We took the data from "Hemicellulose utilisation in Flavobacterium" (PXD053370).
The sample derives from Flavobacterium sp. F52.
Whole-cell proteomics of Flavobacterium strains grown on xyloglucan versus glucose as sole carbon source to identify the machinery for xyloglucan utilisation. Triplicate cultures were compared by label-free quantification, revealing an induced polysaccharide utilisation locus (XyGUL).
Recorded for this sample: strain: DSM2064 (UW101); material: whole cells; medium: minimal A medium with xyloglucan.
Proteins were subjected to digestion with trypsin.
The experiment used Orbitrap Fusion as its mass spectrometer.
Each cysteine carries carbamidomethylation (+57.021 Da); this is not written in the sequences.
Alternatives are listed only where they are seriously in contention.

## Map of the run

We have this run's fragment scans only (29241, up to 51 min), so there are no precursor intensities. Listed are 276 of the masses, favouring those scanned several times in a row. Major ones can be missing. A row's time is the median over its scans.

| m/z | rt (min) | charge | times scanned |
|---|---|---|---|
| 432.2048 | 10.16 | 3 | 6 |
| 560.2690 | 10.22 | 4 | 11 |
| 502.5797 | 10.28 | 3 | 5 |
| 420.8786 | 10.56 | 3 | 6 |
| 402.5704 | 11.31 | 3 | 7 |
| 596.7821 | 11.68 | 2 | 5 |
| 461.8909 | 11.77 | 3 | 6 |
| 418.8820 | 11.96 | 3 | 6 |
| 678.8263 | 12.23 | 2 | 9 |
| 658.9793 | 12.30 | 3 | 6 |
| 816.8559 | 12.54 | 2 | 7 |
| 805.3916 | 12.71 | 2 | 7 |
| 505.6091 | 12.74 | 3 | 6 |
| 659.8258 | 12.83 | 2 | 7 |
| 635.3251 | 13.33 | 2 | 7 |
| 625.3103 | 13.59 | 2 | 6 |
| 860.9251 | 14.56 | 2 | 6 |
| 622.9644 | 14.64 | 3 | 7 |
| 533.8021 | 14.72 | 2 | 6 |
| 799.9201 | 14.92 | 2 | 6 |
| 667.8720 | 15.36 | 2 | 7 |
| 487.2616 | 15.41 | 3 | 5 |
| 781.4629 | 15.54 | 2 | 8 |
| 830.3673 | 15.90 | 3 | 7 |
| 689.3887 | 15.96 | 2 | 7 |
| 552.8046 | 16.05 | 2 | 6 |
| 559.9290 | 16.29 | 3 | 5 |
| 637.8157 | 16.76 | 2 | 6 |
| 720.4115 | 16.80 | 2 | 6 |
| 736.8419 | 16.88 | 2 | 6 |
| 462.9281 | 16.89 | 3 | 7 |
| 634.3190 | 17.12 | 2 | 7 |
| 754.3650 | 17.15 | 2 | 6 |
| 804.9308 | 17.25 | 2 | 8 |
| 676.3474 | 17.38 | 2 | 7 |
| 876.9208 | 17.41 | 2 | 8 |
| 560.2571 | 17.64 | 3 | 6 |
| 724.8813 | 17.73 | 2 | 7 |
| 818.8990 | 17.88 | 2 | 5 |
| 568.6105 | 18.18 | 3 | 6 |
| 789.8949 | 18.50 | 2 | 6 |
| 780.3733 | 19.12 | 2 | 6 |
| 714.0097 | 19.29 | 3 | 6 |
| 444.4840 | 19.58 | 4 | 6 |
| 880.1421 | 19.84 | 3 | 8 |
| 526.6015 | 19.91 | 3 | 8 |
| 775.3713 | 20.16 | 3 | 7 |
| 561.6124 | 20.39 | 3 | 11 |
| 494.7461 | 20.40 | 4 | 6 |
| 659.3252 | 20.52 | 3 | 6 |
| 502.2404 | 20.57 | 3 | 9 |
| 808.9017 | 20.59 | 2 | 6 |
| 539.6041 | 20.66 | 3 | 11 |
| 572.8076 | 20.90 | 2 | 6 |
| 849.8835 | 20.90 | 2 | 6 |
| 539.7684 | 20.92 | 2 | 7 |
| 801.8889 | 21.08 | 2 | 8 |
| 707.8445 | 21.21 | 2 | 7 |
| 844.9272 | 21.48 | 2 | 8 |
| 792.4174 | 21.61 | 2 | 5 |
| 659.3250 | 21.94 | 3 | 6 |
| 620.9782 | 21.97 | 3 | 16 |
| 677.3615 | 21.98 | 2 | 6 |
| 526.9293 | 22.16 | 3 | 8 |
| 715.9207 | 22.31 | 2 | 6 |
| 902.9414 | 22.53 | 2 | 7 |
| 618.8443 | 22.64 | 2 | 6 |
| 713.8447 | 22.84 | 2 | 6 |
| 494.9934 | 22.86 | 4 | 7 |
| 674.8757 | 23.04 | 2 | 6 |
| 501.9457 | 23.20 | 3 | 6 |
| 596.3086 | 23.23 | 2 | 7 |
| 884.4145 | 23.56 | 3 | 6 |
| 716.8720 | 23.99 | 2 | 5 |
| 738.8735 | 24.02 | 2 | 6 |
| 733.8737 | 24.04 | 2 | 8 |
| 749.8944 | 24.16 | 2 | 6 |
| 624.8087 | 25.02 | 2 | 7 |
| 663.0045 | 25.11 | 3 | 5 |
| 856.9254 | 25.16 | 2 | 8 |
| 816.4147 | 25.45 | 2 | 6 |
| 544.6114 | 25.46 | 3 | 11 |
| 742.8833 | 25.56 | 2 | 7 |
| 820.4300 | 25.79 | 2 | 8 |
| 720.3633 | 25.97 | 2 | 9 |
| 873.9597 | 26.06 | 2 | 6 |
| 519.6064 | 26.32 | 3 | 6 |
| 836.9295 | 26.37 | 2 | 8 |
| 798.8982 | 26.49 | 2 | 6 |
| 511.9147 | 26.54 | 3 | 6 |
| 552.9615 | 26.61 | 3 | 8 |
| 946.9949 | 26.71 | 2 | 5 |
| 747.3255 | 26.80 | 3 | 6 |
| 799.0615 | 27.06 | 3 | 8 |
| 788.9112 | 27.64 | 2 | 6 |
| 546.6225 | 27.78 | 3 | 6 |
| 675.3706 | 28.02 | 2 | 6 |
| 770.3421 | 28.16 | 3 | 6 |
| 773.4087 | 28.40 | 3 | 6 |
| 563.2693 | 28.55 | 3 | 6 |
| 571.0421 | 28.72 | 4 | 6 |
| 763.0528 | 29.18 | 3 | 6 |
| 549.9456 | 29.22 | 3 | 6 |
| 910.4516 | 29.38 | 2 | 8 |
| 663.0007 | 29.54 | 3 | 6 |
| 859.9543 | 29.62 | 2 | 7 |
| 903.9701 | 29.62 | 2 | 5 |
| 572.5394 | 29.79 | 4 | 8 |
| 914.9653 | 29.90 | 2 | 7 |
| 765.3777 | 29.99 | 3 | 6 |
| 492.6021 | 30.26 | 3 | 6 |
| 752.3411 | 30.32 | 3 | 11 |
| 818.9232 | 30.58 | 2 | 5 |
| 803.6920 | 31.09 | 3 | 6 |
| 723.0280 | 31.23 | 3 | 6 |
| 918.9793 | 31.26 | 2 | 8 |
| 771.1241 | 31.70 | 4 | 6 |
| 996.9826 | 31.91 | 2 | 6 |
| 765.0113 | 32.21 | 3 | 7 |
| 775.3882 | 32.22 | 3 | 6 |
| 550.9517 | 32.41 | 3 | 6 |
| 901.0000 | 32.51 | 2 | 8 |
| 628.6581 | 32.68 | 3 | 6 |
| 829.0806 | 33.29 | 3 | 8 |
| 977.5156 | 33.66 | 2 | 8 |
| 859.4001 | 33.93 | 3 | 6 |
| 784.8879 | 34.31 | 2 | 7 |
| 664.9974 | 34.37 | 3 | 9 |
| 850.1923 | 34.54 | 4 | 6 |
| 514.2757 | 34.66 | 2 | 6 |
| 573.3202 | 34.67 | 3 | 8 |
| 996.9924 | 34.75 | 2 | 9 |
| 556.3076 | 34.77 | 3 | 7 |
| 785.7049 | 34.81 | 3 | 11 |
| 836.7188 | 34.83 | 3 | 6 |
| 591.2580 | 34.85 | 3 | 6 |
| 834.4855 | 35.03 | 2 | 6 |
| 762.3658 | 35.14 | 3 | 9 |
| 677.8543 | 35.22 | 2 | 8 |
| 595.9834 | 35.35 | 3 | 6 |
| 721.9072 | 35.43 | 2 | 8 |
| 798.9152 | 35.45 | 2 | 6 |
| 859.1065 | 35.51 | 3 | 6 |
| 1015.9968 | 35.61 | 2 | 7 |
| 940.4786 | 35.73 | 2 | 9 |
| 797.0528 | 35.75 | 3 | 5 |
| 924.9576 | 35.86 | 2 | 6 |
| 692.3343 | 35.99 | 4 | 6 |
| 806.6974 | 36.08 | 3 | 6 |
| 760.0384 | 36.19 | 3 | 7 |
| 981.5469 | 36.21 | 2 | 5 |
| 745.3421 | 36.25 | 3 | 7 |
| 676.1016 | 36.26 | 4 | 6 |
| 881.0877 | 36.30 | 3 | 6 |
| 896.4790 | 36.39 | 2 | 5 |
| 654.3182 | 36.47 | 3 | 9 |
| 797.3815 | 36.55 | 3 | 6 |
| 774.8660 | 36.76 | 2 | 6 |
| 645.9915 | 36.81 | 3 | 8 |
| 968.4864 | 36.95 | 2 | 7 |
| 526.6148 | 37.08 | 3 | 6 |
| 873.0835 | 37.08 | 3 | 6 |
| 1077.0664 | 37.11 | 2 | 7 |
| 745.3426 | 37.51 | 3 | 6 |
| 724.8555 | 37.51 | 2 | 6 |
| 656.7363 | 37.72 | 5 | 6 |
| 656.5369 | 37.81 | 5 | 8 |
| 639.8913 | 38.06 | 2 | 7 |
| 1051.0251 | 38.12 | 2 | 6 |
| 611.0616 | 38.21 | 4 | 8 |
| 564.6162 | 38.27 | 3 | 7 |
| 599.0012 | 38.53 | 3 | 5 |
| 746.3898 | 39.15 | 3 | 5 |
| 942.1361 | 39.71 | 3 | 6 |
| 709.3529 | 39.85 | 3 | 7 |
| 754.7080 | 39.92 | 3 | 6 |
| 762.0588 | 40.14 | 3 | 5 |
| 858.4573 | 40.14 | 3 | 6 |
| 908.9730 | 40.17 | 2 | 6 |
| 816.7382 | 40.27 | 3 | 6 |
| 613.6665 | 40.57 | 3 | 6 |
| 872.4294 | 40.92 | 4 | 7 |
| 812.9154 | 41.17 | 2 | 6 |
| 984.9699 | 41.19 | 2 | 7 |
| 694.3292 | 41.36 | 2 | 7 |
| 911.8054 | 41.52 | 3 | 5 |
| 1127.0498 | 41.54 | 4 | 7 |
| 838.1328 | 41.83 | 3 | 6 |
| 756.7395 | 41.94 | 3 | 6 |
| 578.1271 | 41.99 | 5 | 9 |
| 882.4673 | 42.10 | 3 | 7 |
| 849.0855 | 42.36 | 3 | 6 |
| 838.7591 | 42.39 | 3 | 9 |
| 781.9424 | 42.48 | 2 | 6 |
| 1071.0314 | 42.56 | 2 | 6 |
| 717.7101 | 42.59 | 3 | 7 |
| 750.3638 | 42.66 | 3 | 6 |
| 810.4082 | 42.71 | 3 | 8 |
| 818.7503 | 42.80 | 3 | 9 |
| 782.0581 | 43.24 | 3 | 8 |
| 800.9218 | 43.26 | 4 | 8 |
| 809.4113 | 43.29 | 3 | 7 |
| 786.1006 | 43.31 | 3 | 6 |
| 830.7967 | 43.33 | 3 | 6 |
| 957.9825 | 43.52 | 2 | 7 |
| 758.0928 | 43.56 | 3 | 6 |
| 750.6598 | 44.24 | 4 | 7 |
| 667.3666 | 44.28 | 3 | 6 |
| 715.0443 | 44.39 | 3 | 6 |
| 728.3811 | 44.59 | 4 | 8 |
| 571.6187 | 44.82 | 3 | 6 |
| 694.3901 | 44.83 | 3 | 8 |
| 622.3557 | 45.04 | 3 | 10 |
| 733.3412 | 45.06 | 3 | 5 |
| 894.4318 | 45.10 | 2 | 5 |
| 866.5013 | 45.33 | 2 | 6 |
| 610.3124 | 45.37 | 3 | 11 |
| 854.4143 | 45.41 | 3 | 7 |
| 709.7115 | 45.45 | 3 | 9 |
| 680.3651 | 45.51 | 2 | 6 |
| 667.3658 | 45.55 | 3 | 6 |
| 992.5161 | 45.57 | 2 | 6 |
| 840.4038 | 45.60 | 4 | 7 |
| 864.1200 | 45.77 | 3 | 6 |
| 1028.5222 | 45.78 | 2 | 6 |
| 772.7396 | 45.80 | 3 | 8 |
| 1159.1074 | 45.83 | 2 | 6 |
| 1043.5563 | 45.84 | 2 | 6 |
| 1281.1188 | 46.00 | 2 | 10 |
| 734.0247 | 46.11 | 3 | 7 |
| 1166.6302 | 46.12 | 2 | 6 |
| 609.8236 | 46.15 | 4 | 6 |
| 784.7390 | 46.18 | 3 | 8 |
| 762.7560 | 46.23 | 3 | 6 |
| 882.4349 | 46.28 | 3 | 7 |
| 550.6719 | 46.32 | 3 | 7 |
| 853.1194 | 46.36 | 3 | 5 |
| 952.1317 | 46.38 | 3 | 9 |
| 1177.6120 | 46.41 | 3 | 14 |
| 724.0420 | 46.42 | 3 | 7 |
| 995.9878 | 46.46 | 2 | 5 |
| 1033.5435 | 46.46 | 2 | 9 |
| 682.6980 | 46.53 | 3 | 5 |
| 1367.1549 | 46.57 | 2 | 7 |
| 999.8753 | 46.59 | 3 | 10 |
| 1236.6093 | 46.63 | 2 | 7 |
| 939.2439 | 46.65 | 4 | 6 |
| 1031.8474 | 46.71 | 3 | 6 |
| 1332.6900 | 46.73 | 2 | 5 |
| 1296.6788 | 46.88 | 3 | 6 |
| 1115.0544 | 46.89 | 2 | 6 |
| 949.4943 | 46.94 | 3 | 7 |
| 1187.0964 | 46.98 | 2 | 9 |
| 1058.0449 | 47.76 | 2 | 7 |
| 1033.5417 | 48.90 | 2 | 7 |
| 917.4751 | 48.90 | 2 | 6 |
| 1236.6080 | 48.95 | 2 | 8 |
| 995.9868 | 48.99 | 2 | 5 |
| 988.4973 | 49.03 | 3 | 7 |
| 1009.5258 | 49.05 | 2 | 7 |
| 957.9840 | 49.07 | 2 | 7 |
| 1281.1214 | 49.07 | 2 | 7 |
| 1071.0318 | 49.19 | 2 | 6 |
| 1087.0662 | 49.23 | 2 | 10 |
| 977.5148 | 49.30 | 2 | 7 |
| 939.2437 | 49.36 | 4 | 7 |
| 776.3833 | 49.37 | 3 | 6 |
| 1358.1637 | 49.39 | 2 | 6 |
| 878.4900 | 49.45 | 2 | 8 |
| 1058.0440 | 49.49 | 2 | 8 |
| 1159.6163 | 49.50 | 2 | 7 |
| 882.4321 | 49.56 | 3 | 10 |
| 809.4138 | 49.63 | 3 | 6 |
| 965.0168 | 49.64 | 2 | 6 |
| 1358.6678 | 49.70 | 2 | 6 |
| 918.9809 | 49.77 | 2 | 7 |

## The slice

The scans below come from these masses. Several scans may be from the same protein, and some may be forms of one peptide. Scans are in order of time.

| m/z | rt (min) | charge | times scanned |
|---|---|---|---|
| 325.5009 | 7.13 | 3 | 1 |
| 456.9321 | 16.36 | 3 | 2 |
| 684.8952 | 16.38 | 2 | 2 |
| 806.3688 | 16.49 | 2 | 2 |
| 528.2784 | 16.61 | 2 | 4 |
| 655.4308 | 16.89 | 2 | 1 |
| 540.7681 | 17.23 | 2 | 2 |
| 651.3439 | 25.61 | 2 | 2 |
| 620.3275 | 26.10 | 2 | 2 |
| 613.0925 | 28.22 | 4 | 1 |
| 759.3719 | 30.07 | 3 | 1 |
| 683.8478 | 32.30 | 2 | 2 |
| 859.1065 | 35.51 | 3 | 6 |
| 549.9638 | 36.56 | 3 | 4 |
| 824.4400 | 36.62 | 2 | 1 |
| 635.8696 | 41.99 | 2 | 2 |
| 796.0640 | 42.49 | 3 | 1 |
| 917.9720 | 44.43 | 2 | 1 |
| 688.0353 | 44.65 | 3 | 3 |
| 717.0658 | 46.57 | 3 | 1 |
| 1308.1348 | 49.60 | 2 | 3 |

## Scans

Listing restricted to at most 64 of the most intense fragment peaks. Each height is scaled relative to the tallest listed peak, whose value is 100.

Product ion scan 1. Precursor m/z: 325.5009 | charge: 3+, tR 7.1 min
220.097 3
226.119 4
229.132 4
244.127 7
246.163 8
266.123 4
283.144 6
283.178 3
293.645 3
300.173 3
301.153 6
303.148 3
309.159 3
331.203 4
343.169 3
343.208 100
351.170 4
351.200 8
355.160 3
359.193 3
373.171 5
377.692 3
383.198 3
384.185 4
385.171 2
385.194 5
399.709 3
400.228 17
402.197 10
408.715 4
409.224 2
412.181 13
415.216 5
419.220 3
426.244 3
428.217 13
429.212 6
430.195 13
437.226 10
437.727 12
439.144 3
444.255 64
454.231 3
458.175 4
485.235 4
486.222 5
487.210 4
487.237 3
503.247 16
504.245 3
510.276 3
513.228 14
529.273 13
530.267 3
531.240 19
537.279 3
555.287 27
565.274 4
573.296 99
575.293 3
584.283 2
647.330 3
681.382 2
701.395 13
Peak assignments: y2-NH3 (229.13) | int. DK (244.13) | b5(2+) (266.12) | y3 (343.21) | y6(2+) (351.20) | int. DKE-H2O (355.16) | int. KET (359.19) | int. DKE (373.17) | b4-H2O (384.19) | b4-NH3 (385.17) | y7-H2O(2+) (399.71) | b4 (402.20) | y7(2+) (408.72) | y4-H2O (426.24) | y8-H2O(2+) (428.22) | int. GDKE (430.20) | y8(2+) (437.23) | y4 (444.26) | a5 (503.25) | b5-H2O (513.23) | b5 (531.24) | y5-H2O (555.29) | y5 (573.30) | y6 (701.40)
Top candidate: TGDKETPAR (high)
Protein: OmpA/MotB domain-containing protein (NU08_1681, A0A444W0M4, Flavobacterium anhuiense)

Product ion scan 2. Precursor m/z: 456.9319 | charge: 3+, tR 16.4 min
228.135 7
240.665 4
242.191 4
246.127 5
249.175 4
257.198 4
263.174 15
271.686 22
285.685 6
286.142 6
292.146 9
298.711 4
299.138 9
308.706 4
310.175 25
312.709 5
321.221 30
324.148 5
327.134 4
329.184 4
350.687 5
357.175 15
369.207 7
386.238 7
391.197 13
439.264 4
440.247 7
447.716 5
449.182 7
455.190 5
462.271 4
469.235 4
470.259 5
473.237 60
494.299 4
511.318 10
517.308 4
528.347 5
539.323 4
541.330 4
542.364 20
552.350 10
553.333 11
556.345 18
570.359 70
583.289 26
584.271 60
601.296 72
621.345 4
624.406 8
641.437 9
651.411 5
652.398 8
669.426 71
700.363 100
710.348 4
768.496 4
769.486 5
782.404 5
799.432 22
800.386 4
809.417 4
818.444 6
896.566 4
Peak assignments: int. VQ (228.14) | b2 (257.20) | b5(2+) (285.69) | int. YY-CO (299.14) | y2 (310.18) | int. YY (327.13) | y5(2+) (350.69) | b3 (386.24) | int. VQY (391.20) | b4-H2O (439.26) | b4-NH3 (440.25) | int. QYY (455.19) | y3 (473.24) | a5 (542.36) | b5-H2O (552.35) | b5-NH3 (553.33) | b5 (570.36) | y4-H2O (583.29) | y4-NH3 (584.27) | y4 (601.30) | a6 (641.44) | b6-H2O (651.41) | b6-NH3 (652.40) | b6 (669.43) | y5 (700.36) | b7 (768.50) | y6-NH3 (782.40) | y6 (799.43)
Top candidate: KKEAIVVQYYK (high)

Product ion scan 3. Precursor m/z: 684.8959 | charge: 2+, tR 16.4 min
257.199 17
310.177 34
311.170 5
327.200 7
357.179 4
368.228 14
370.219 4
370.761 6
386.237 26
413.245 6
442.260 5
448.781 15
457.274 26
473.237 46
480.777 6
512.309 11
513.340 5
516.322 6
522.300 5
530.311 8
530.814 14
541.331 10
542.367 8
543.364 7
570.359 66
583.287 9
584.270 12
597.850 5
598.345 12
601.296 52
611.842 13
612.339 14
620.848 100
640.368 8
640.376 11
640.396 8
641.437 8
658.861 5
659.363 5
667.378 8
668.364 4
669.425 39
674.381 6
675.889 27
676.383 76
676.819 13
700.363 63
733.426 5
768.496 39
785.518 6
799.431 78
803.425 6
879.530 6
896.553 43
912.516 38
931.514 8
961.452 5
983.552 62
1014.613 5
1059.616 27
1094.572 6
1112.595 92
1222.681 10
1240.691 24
Same neutral mass as scan 2, at another charge and at about the same time. The peaks in common include scan 2's b5, b6, b7, y2, y3, y4, y5 and y6.
Peak assignments: b2 (257.20) | y2 (310.18) | int. VVQ (327.20) | b3-H2O (368.23) | b3 (386.24) | b8(2+) (448.78) | b4 (457.27) | y3 (473.24) | b9(2+) (530.31) | a5 (542.37) | b5 (570.36) | y4-H2O (583.29) | y4-NH3 (584.27) | y4 (601.30) | b10(2+) (611.84) | y10-NH3(2+) (612.34) | y10(2+) (620.85) | a6 (641.44) | b6 (669.43) | parent-H2O(2+) (675.89) | parent-NH3(2+) (676.38) | y5 (700.36) | b7 (768.50) | y6 (799.43) | b8-NH3 (879.53) | b8 (896.55) | y7 (912.52) | y8 (983.55) | b9 (1059.62) | y9 (1112.60) | b10 (1222.68) | y10 (1240.69)
Top candidate: KKEAIVVQYYK (high)

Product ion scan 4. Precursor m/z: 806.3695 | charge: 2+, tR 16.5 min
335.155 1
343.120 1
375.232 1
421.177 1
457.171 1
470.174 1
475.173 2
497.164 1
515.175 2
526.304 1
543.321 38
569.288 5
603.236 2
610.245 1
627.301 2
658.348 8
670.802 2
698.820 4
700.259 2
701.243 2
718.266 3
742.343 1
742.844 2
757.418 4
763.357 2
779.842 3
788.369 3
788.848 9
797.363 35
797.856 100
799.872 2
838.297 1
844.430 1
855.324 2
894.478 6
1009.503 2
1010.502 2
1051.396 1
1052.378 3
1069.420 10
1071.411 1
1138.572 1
Peak assignments: b4-NH3 (343.12) | y3 (375.23) | b5-H2O (457.17) | b5 (475.17) | b6-NH3 (515.18) | y5-NH3 (526.30) | y5 (543.32) | y11(2+) (569.29) | b7 (603.24) | b13-H2O(2+) (610.25) | y6 (658.35) | y14(2+) (698.82) | b8-H2O (700.26) | b8-NH3 (701.24) | b8 (718.27) | y15(2+) (742.34) | y15(2+) 13C (742.84) | y7 (757.42) | parent-H2O(2+) (797.36) | parent-NH3(2+) (797.86) | b9-NH3 (838.30) | b9 (855.32) | y8 (894.48) | y9 (1009.50) | y9 13C (1010.50) | b11-H2O (1051.40) | b11-NH3 (1052.38) | b11 (1069.42)
Top candidate: QSGSDGADHVDPASLR (high)
Protein: Ferric enterobactin receptor (pfeA_1, A0AAC9GGN3, Flavobacterium anhuiense)

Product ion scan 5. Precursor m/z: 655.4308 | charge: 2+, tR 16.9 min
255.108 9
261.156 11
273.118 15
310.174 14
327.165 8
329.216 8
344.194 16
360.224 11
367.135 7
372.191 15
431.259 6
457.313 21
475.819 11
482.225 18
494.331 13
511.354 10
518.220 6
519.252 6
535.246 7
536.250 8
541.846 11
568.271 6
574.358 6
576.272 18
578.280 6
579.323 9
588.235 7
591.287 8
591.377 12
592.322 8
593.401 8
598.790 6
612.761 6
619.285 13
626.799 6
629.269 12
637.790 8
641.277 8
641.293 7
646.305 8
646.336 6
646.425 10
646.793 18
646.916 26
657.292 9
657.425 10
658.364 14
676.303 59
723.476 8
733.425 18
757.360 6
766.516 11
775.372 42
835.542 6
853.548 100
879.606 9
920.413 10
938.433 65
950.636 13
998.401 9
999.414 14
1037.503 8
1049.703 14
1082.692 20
Peak assignments: y2 (261.16) | b3 (329.22) | y3 (360.22) | y4 (431.26) | b4 (457.31) | b9(2+) (475.82) | int. PVLLA (494.33) | y10(2+) (541.85) | y11(2+) (591.38) | int. PVLLAV (593.40) | parent-H2O(2+) (646.43) | parent-NH3(2+) (646.92) | y6 (657.43) | b7 (766.52) | y8 (853.55) | b8 (879.61) | b9 (950.64) | b10 (1049.70) | y10 (1082.69)
Top candidate: KVTKPVLLAVNK (high)
Protein: GTPase Der (der, A0A444W144, Flavobacterium anhuiense)

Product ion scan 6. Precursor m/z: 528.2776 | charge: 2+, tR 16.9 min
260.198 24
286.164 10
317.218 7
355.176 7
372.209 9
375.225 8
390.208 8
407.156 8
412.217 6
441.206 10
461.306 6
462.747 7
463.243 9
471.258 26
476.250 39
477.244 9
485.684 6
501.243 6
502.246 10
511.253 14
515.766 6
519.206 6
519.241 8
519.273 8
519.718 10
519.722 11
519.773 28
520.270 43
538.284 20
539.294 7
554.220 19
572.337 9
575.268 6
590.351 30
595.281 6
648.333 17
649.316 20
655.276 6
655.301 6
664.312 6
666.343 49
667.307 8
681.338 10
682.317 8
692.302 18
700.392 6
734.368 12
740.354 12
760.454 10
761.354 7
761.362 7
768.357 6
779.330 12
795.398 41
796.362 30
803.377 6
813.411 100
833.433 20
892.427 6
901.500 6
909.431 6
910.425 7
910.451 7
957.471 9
Peak assignments: y2 (260.20) | b3-H2O (372.21) | y3 (375.23) | b3 (390.21) | int. QYD (407.16) | y7-NH3(2+) (462.75) | y7(2+) (471.26) | b4-NH3 (501.24) | parent-H2O(2+) (519.27) | parent-NH3(2+) (519.77) | y4-H2O (520.27) | y4 (538.28) | int. FQYD (554.22) | y5-H2O (648.33) | y5-NH3 (649.32) | b5-NH3 (664.31) | y5 (666.34) | b5 (681.34) | b6-NH3 (779.33) | y6-H2O (795.40) | b6 (796.36) | y6 (813.41) | b7-NH3 (892.43) | b7 (909.43)
Top candidate: NKFQYDIK (high)
Protein: Ferric enterobactin receptor (pfeA_1, A0AAC9GGN3, Flavobacterium anhuiense)

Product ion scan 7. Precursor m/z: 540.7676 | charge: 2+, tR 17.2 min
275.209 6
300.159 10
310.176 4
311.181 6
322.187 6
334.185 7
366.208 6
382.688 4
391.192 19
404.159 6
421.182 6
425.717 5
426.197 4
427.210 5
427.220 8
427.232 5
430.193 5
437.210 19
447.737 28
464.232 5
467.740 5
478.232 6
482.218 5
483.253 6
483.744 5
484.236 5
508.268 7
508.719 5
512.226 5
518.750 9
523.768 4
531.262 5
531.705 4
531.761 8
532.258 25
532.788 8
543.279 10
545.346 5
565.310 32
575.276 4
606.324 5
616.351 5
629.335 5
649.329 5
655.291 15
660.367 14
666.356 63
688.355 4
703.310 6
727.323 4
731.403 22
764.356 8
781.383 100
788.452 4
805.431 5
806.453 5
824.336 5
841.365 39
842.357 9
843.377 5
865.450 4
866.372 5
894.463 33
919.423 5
Peak assignments: b3 (300.16) | y6-NH3(2+) (382.69) | y6(2+) (391.19) | y3 (437.21) | y7(2+) (447.74) | y8(2+) (483.25) | parent-H2O(2+) (531.76) | parent-NH3(2+) (532.26) | y4 (565.31) | y5-NH3 (649.33) | y5 (666.36) | y6-NH3 (764.36) | y6 (781.38) | y7 (894.46)
Top candidate: DAIDTKFDR (high)
Protein: GTPase Der (der, A0A444W144, Flavobacterium anhuiense)

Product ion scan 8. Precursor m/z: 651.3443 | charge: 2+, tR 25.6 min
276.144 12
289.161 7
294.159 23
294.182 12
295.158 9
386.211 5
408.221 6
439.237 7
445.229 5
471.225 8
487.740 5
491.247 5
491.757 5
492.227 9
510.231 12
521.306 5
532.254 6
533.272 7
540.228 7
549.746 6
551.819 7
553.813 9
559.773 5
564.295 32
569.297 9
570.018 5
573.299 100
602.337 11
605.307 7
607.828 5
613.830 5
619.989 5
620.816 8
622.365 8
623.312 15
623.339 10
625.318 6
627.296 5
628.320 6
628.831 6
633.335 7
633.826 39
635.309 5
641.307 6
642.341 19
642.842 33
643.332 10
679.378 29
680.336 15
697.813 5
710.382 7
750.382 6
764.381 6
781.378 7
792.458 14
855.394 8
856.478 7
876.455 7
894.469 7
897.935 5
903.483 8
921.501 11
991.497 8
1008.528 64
Peak assignments: b3-H2O (276.14) | b3 (294.16) | y2 (294.18) | y3 (408.22) | b5-H2O (492.23) | b5 (510.23) | y4 (521.31) | y10-H2O(2+) (564.30) | b11-H2O(2+) (569.30) | y10(2+) (573.30) | b6-H2O (605.31) | y11-H2O(2+) (613.83) | y5 (622.37) | b6 (623.31) | parent-H2O(2+) (642.34) | parent-NH3(2+) (642.84) | y6 (679.38) | b7 (680.34) | b8 (781.38) | y7 (792.46) | b9-H2O (876.46) | b9 (894.47) | y8-H2O (903.48) | y8 (921.50) | b10-NH3 (991.50) | b10 (1008.53)
Top candidate: GVHSELGTLNFK (high)

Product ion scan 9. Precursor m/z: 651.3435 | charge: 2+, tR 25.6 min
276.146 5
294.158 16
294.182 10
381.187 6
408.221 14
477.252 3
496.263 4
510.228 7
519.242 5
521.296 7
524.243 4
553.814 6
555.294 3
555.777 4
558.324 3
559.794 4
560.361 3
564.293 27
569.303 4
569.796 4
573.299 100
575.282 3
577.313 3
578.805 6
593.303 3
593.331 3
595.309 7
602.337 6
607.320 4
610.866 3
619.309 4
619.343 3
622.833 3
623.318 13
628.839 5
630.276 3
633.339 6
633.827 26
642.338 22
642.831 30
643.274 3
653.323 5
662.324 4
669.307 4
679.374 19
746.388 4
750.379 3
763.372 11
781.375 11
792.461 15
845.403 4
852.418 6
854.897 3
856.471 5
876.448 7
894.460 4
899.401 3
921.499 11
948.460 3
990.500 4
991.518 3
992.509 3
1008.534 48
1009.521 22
The same precursor as scan 8 and at about the same time. Recurring here: that scan's b8, b9, y2, y3, y6, y7, y8 and y10(2+).
Peak assignments: b3-H2O (276.15) | b3 (294.16) | y2 (294.18) | b4 (381.19) | y3 (408.22) | y9-NH3(2+) (496.26) | b5 (510.23) | y10-H2O(2+) (564.29) | y10(2+) (573.30) | y11(2+) (622.83) | b6 (623.32) | parent-H2O(2+) (642.34) | parent-NH3(2+) (642.83) | b7-H2O (662.32) | y6 (679.37) | b8-H2O (763.37) | b8 (781.38) | y7 (792.46) | b9-H2O (876.45) | b9 (894.46) | y8 (921.50) | b10-H2O (990.50) | y9-NH3 (991.52) | y9 (1008.53)
Top candidate: GVHSELGTLNFK (high)

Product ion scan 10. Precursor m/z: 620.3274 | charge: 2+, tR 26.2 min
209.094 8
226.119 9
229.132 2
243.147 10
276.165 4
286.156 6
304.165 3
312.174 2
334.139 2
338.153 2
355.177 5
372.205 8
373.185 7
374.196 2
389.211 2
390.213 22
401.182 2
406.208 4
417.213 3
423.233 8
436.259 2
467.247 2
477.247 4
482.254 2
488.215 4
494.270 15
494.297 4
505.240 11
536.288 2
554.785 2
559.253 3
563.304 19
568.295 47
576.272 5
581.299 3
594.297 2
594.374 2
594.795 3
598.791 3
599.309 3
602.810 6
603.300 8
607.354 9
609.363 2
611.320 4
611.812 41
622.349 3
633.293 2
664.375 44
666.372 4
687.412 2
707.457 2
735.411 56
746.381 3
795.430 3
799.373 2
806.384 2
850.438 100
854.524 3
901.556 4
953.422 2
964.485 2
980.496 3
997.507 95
Peak assignments: b2-NH3 (226.12) | b2 (243.15) | y2 (276.17) | int. FDA (334.14) | b3-H2O (372.21) | b3-NH3 (373.19) | b3 (390.21) | y3-NH3 (406.21) | y8-NH3(2+) (417.21) | y3 (423.23) | y4-NH3 (477.25) | b4-NH3 (488.22) | y4 (494.27) | b4 (505.24) | b5-NH3 (559.25) | y10(2+) (563.30) | b5 (576.27) | y5 (607.35) | parent-H2O(2+) (611.32) | parent-NH3(2+) (611.81) | b6 (633.29) | y6 (664.38) | y7 (735.41) | b7 (746.38) | y8 (850.44) | b9 (964.49) | y9 (997.51)
Top candidate: NKFDAGLAFTR (high)
Protein: Ferric enterobactin receptor (pfeA_1, A0AAC9GGN3, Flavobacterium anhuiense)

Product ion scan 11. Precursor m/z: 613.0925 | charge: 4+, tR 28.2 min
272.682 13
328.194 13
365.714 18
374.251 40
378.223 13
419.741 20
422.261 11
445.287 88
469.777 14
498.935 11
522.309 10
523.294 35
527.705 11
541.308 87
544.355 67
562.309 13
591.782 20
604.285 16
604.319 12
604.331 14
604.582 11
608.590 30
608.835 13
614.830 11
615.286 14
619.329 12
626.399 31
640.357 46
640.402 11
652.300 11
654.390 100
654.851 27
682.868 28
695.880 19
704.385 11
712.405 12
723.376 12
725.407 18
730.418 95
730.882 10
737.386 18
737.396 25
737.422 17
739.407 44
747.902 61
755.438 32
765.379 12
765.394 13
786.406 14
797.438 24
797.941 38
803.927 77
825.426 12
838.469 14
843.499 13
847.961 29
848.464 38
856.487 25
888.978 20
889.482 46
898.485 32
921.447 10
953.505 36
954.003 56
Peak assignments: y5(2+) (272.68) | y6-H2O(2+) (328.19) | y7(2+) (365.71) | y3 (374.25) | b7(2+) (378.22) | b8-H2O(2+) (419.74) | y4 (445.29) | y14(3+) (498.94) | b5-H2O (523.29) | b5 (541.31) | y5 (544.36) | parent-H2O(4+) (608.59) | parent-NH3(4+) (608.84) | a6 (626.40) | y12(2+) (640.36) | b6 (654.39) | b13(2+) (682.87) | y13-NH3(2+) (695.88) | y13(2+) (704.39) | y7-H2O (712.41) | y7 (730.42) | b7-H2O (737.42) | b14(2+) (739.41) | y14(2+) (747.90) | b7 (755.44) | y15(2+) (797.44) | y15(2+) 13C (797.94) | b15(2+) (803.93) | b8-H2O (838.47) | y8 (843.50) | y16(2+) (847.96) | y16(2+) 13C (848.46) | b8 (856.49) | b17(2+) (888.98) | y17-H2O(2+) (889.48) | y17(2+) (898.49) | b18(2+) (953.51) | b18(2+) 13C (954.00)
Top candidate: RLSPSLTTVSQHGIEIGEVAAKR (high)

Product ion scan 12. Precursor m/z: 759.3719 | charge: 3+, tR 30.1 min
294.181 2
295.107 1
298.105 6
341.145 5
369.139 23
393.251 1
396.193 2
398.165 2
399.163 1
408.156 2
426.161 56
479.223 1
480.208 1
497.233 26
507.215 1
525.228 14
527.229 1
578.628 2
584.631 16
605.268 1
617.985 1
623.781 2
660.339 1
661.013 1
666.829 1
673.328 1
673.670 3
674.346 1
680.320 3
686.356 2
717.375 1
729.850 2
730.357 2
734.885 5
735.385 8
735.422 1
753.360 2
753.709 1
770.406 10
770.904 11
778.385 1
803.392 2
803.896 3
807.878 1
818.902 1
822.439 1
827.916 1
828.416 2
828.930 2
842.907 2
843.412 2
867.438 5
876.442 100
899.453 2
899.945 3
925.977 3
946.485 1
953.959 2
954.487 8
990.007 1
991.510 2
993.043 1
Peak assignments: y2 (294.18) | b3 (298.11) | a4 (341.15) | b4 (369.14) | y3 (393.25) | a5 (398.17) | b5 (426.16) | a6 (497.23) | b6-H2O (507.22) | b6 (525.23) | int. PDAPSH (605.27) | y19(3+) (660.34) | y12(2+) (686.36) | y13(2+) (734.89) | y13(2+) 13C (735.39) | y14(2+) (770.41) | y14(2+) 13C (770.90) | y15(2+) (827.92) | y15(2+) 13C (828.42) | y16-H2O(2+) (867.44) | y16(2+) (876.44) | y17(2+) (925.98) | y18(2+) (954.49) | y19(2+) (990.01)
Top candidate: (pyro)-QDAAGVPDAPSHFQHTAGLVFK (fairly high)
Protein: a variant or close relative of OmpA/MotB domain-containing protein (NU08_1681, A0A444W0M4, Flavobacterium anhuiense)

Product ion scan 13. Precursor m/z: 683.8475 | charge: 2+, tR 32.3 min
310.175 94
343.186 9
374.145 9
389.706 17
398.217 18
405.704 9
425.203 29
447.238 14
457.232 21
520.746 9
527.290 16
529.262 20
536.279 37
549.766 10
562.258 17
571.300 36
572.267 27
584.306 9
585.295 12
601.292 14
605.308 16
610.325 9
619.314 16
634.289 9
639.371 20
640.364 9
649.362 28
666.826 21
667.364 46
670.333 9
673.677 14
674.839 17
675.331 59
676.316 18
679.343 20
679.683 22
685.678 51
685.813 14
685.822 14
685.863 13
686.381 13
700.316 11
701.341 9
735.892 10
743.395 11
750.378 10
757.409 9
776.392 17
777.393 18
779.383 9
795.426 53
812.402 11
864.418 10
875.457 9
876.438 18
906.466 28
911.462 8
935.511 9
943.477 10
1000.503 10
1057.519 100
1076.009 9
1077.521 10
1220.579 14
Peak assignments: y2 (310.18) | b2 (343.19) | b6-NH3(2+) (389.71) | b6(2+) (398.22) | y3 (425.20) | b3 (457.23) | b8-NH3(2+) (520.75) | b8(2+) (529.26) | y4 (572.27) | int. PLQFD (601.29) | a5 (639.37) | b5 (667.36) | parent-H2O(2+) (674.84) | parent-NH3(2+) (675.33) | b6 (795.43) | b8 (1057.52) | b9 (1220.58)
Top candidate: WRNPLQFDYK (high)

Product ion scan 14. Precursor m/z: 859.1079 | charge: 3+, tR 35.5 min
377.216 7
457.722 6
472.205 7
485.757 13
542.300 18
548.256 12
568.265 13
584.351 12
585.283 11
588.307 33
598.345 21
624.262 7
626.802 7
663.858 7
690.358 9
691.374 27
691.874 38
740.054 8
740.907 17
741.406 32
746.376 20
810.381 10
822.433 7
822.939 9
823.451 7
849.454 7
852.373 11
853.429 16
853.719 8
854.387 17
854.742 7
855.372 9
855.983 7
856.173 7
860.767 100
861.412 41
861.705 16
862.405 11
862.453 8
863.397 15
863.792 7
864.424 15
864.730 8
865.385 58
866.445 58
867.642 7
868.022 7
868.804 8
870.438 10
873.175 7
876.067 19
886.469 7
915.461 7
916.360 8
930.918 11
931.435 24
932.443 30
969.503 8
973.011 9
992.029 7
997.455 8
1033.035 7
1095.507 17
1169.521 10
Peak assignments: -
Top candidate: unidentified
Seems to contain ions of: RNTLVNGGGVILEGVYADGTPNTTR, charge 3, m/z 858.77; its peaks: y3 (377.22) | b5 (584.35) | y5 (588.31) | y7 (746.38) | y9 (932.44) | y10 (1095.51)

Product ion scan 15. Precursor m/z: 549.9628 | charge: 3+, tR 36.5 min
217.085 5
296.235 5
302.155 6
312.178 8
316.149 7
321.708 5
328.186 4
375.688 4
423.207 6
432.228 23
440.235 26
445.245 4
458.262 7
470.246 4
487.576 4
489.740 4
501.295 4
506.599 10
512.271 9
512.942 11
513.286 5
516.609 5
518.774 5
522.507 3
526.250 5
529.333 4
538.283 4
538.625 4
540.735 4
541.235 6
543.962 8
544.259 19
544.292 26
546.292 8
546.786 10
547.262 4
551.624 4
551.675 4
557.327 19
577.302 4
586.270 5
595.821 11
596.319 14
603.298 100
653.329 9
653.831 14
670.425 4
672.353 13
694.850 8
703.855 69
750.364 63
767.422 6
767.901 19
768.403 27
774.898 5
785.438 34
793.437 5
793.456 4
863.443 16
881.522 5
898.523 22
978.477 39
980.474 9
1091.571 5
Peak assignments: y4(2+) (302.16) | y2 (312.18) | int. TDV (316.15) | int. DVI (328.19) | y5(2+) (375.69) | y3-NH3 (423.21) | y6(2+) (432.23) | y3 (440.24) | b4 (458.26) | y7(2+) (489.74) | y12(3+) (512.27) | a5 (529.33) | parent-H2O(3+) (543.96) | parent-NH3(3+) (544.29) | y8(2+) (546.29) | b5 (557.33) | y4-NH3 (586.27) | y9(2+) (595.82) | b10-NH3(2+) (596.32) | y4 (603.30) | y10(2+) (653.33) | y11-H2O(2+) (694.85) | y11(2+) (703.86) | y5 (750.36) | b7-H2O (767.42) | y12(2+) (767.90) | b7-NH3 (768.40) | b7 (785.44) | y6 (863.44) | b8 (898.52) | y7 (978.48) | y8 (1091.57)
Top candidate: LKTDVIDLFYQHR (high)

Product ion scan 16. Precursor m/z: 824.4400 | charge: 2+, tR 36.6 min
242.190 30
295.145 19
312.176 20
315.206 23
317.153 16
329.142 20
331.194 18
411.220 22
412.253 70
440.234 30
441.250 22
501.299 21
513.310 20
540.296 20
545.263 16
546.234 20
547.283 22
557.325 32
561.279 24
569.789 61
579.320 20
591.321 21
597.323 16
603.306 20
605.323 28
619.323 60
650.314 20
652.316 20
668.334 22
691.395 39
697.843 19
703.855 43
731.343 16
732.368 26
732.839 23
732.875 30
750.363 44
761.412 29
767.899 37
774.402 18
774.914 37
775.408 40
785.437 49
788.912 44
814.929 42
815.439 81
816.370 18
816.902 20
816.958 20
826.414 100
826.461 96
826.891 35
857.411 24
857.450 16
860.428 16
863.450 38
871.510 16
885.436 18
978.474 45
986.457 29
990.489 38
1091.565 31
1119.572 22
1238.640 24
The same neutral mass as scan 15, at another charge and at about the same time. Shared peaks include that scan's y3, y4, y5, y6, y7, y8, y11(2+) and y12(2+).
Peak assignments: y2 (312.18) | y3 (440.23) | b8-NH3(2+) (441.25) | b5-NH3 (540.30) | b5 (557.33) | y4 (603.31) | y11(2+) (703.86) | y5 (750.36) | y12(2+) (767.90) | b7 (785.44) | parent-H2O(2+) (815.44) | y6 (863.45) | y7 (978.47) | y8 (1091.57)
Top candidate: LKTDVIDLFYQHR (high)

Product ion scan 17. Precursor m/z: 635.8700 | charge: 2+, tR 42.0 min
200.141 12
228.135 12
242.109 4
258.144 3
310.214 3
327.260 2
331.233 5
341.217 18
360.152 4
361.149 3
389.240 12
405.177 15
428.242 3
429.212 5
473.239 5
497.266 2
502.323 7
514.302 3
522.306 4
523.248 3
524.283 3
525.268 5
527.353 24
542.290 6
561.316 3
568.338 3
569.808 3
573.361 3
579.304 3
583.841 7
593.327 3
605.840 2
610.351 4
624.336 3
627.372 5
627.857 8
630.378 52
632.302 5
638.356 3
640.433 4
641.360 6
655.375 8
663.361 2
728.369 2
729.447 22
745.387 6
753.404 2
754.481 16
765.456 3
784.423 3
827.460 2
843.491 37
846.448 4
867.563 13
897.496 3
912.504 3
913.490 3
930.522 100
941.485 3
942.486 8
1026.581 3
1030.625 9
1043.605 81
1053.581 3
Peak assignments: a2 (200.14) | b2 (228.14) | y2-H2O (258.14) | b3 (341.22) | y3 (389.24) | y4 (502.32) | y10(2+) (522.31) | b5-H2O (524.28) | b5-NH3 (525.27) | b5 (542.29) | y5 (573.36) | b6-NH3 (624.34) | y6 (630.38) | b6 (641.36) | y7 (729.45) | y8 (843.49) | y9-H2O (912.50) | y9-NH3 (913.49) | y9 (930.52) | y10-NH3 (1026.58) | y10 (1043.61)
Top candidate: NILSNVGALLEK (high)

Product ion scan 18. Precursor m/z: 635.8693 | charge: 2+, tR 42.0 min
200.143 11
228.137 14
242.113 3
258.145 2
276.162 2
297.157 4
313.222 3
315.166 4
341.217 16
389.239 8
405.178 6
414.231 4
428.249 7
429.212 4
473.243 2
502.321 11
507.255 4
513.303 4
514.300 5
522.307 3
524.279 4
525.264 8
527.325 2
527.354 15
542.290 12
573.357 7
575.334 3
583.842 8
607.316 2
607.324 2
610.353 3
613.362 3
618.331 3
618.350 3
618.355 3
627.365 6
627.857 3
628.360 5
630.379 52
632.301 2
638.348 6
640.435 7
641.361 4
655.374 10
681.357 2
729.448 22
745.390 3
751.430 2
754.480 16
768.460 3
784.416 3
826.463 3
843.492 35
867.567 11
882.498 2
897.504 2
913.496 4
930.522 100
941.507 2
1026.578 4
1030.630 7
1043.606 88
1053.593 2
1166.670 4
The same precursor as scan 17 and at about the same time. Recurring here: that scan's y4, y5, y6, y7, y8, y9, y10 and y10(2+).
Peak assignments: y2-H2O (258.15) | int. LSN-H2O (297.16) | a3 (313.22) | int. LSN (315.17) | b3 (341.22) | y3 (389.24) | int. LSNV (414.23) | b4 (428.25) | y4 (502.32) | y10-H2O(2+) (513.30) | a5 (514.30) | y10(2+) (522.31) | b5-H2O (524.28) | b5-NH3 (525.26) | b5 (542.29) | y5 (573.36) | a6 (613.36) | y6 (630.38) | b6 (641.36) | b7-NH3 (681.36) | y7 (729.45) | y8-NH3 (826.46) | y8 (843.49) | b9 (882.50) | y9-NH3 (913.50) | y9 (930.52) | y10-NH3 (1026.58) | y10 (1043.61)
Top candidate: NILSNVGALLEK (high)

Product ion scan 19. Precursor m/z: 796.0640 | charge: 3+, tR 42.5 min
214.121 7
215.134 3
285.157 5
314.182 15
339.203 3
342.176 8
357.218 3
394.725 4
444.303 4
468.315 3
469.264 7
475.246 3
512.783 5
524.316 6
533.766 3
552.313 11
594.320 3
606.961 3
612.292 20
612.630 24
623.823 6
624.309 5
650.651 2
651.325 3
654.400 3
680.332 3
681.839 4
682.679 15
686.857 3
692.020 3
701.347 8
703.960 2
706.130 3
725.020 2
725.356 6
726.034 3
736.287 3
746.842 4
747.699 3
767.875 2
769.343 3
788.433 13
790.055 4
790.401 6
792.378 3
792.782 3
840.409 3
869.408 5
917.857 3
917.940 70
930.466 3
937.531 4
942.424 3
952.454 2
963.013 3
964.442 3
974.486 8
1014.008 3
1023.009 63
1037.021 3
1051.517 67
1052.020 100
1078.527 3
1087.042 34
Peak assignments: b3 (214.12) | b4 (285.16) | a5 (314.18) | int. AGPL (339.20) | b5 (342.18) | y6(2+) (394.73) | y3 (444.30) | a7 (524.32) | y8(2+) (533.77) | b7 (552.31) | y6 (788.43) | parent-H2O(3+) (790.06) | y13(2+) (869.41) | y14(2+) (917.94) | y15(2+) (974.49) | y16-H2O(2+) (1014.01) | y16(2+) (1023.01) | y17(2+) (1051.52) | y17(2+) 13C (1052.02) | y18-NH3(2+) (1078.53) | y18(2+) (1087.04)
Top candidate: GGVAGPLPFVFYDYDQTDLRR (fairly high)

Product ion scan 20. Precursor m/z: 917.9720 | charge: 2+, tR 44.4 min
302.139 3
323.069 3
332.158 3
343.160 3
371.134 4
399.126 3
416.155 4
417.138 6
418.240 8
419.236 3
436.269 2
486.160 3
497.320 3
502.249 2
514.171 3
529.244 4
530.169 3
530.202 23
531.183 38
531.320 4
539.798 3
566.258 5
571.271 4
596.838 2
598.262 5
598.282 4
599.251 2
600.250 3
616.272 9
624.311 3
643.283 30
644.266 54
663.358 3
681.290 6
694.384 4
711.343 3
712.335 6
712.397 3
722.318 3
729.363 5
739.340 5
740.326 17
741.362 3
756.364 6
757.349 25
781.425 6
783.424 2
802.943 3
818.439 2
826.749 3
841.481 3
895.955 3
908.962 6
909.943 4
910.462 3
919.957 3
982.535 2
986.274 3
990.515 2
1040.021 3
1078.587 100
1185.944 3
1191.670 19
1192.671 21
Peak assignments: b3-H2O (399.13) | int. N(deam)WN (416.16) | b3 (417.14) | y4 (418.24) | b4 (531.18) | y5 (531.32) | y10(2+) (539.80) | a5 (616.27) | b5 (644.27) | y6 (694.38) | b6-H2O (739.34) | b6-NH3 (740.33) | b6 (757.35) | y7 (781.43) | y14(2+) (802.94) | parent-H2O(2+) (908.96) | y10 (1078.59) | y11 (1191.67) | y11 13C (1192.67)
Top candidate: DN(deam)WNILPSLSYIGVSR (low); alternatively DNWN(deam)ILPSLSYIGVSR (very low)
Protein: a variant or close relative of OmpA/MotB domain-containing protein (NU08_1681, A0A444W0M4, Flavobacterium anhuiense)

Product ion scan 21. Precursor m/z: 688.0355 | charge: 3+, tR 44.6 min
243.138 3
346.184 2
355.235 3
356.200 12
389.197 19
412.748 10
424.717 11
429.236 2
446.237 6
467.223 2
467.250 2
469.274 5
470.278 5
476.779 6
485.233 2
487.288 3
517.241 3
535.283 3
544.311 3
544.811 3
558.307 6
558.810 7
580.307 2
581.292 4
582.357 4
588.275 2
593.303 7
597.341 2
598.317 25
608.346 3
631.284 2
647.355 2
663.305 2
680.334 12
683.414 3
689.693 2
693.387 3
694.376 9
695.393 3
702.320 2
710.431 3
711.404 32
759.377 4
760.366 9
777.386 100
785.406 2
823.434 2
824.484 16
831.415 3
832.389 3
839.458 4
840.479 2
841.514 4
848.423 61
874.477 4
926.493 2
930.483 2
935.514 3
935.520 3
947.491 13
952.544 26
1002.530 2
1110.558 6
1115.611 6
Peak assignments: int. QLL (355.24) | y7(2+) (389.20) | y8(2+) (424.72) | y4 (446.24) | int. INQL (469.27) | int. EINQ (485.23) | int. PSFNA (517.24) | b5-H2O (580.31) | b5-NH3 (581.29) | y5 (593.30) | b5 (598.32) | int. PSFNAN (631.28) | y6-NH3 (663.31) | y6 (680.33) | b6-H2O (693.39) | b6-NH3 (694.38) | b6 (711.40) | y7-H2O (759.38) | y7-NH3 (760.37) | y7 (777.39) | b7 (824.48) | y8 (848.42) | b8-NH3 (935.52) | y9 (947.49) | b8 (952.54) | y10 (1110.56) | b9 (1115.61)
Top candidate: IEINQLLQYVAPSFNANK (high)
Protein: Ferric enterobactin receptor (pfeA_1, A0AAC9GGN3, Flavobacterium anhuiense)

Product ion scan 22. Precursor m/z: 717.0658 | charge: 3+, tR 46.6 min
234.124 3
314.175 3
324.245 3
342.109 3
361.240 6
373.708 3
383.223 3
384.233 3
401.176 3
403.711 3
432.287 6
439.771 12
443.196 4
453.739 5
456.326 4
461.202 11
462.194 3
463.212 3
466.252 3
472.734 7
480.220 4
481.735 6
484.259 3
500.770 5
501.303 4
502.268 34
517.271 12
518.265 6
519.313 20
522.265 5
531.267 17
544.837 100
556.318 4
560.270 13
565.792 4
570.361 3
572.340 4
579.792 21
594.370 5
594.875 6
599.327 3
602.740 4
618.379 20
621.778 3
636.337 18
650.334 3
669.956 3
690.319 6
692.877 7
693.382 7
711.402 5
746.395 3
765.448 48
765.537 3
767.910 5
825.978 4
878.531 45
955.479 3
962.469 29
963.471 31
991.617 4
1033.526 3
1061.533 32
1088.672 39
Peak assignments: y3 (361.24) | y7(2+) (383.22) | y4 (432.29) | y8(2+) (439.77) | int. PFTD (461.20) | b8-H2O(2+) (472.73) | b8(2+) (481.74) | b4-H2O (484.26) | y5-H2O (501.30) | b4 (502.27) | y5 (519.31) | b9-H2O(2+) (522.27) | b9(2+) (531.27) | y10(2+) (544.84) | int. PFTDV (560.27) | int. PILFV (570.36) | b10(2+) (579.79) | y11(2+) (594.37) | y11(2+) 13C (594.88) | b5 (599.33) | y6 (618.38) | b11(2+) (636.34) | b12(2+) (692.88) | b12(2+) 13C (693.38) | parent-NH3(3+) (711.40) | b6 (746.40) | y7 (765.45) | y8 (878.53) | b8 (962.47) | b8 13C (963.47) | y9 (991.62) | b9 (1061.53) | y10 (1088.67)
Top candidate: KELMPFTDVPILFVSALTK (high)
Protein: GTPase Der (der, A0A444W144, Flavobacterium anhuiense)

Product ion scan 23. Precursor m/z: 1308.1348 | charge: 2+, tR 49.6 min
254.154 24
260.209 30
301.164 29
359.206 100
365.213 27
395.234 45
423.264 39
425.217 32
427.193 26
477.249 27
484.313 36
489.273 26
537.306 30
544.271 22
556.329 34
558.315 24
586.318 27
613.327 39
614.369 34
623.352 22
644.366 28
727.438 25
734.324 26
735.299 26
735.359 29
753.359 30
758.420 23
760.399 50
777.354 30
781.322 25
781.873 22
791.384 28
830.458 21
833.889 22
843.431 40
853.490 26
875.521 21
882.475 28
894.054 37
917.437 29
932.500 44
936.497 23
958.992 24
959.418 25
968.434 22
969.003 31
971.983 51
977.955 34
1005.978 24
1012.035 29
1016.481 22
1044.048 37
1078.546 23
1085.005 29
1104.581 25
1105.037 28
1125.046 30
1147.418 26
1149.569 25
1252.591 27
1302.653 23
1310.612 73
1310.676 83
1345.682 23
Peak assignments: y3 (423.26) | b5-H2O (425.22) | y4 (586.32) | b7 (613.33) | b8 (760.40) | y15-NH3(2+) (833.89) | b9-H2O (843.43) | b10 (932.50) | b12-NH3 (1149.57)
Top candidate: AVNASLGFTASFGDFTATVDGYYIK (low)
Protein: Ferric enterobactin receptor (pfeA_1, A0AAC9GGN3, Flavobacterium anhuiense), if the peptide is right

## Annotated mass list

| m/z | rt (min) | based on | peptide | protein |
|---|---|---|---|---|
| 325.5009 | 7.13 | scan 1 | TGDKETPAR | OmpA/MotB domain-containing protein (A0A444W0M4) |
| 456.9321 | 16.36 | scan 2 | KKEAIVVQYYK | - |
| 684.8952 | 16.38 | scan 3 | KKEAIVVQYYK | - |
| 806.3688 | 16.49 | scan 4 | QSGSDGADHVDPASLR | Ferric enterobactin receptor (A0AAC9GGN3) |
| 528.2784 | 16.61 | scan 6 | NKFQYDIK | Ferric enterobactin receptor (A0AAC9GGN3) |
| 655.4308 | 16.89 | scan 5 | KVTKPVLLAVNK | der |
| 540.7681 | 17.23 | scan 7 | DAIDTKFDR | der |
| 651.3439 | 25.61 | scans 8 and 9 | GVHSELGTLNFK | - |
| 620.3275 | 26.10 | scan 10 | NKFDAGLAFTR | Ferric enterobactin receptor (A0AAC9GGN3) |
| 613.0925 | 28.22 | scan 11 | RLSPSLTTVSQHGIEIGEVAAKR | - |
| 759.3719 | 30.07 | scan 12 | (pyro)-QDAAGVPDAPSHFQHTAGLVFK | a variant or close relative of OmpA/MotB domain-containing protein (A0A444W0M4) |
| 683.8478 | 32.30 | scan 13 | WRNPLQFDYK | - |
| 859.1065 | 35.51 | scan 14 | unknown | - |
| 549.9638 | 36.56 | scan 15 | LKTDVIDLFYQHR | - |
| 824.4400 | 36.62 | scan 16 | LKTDVIDLFYQHR | - |
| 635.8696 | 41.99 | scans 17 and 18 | NILSNVGALLEK | - |
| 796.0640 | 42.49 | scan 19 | GGVAGPLPFVFYDYDQTDLRR | - |
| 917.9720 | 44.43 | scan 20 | DN(deam)WNILPSLSYIGVSR (site uncertain) | a variant or close relative of OmpA/MotB domain-containing protein (A0A444W0M4) |
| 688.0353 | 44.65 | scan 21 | IEINQLLQYVAPSFNANK | Ferric enterobactin receptor (A0AAC9GGN3) |
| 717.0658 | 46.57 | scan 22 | KELMPFTDVPILFVSALTK | der |
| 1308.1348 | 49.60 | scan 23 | AVNASLGFTASFGDFTATVDGYYIK (uncertain) | Ferric enterobactin receptor (A0AAC9GGN3), if the peptide is right |

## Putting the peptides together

- Scans 1, 12 and 20: 3 peptides of OmpA/MotB domain-containing protein (NU08_1681, A0A444W0M4, Flavobacterium anhuiense) or of its close relatives.
- Scans 4, 6, 10 and 21: 4 peptides of Ferric enterobactin receptor (pfeA_1, A0AAC9GGN3, Flavobacterium anhuiense). These scans cover residues 175-208, 469-476 and 825-835 of its 918 residues. Scan 23 may belong here too.
- Scans 5, 7 and 22: 3 peptides of GTPase Der (der, A0A444W144, Flavobacterium anhuiense). These scans cover residues 110-121, 214-222 and 317-335 of its 437 residues.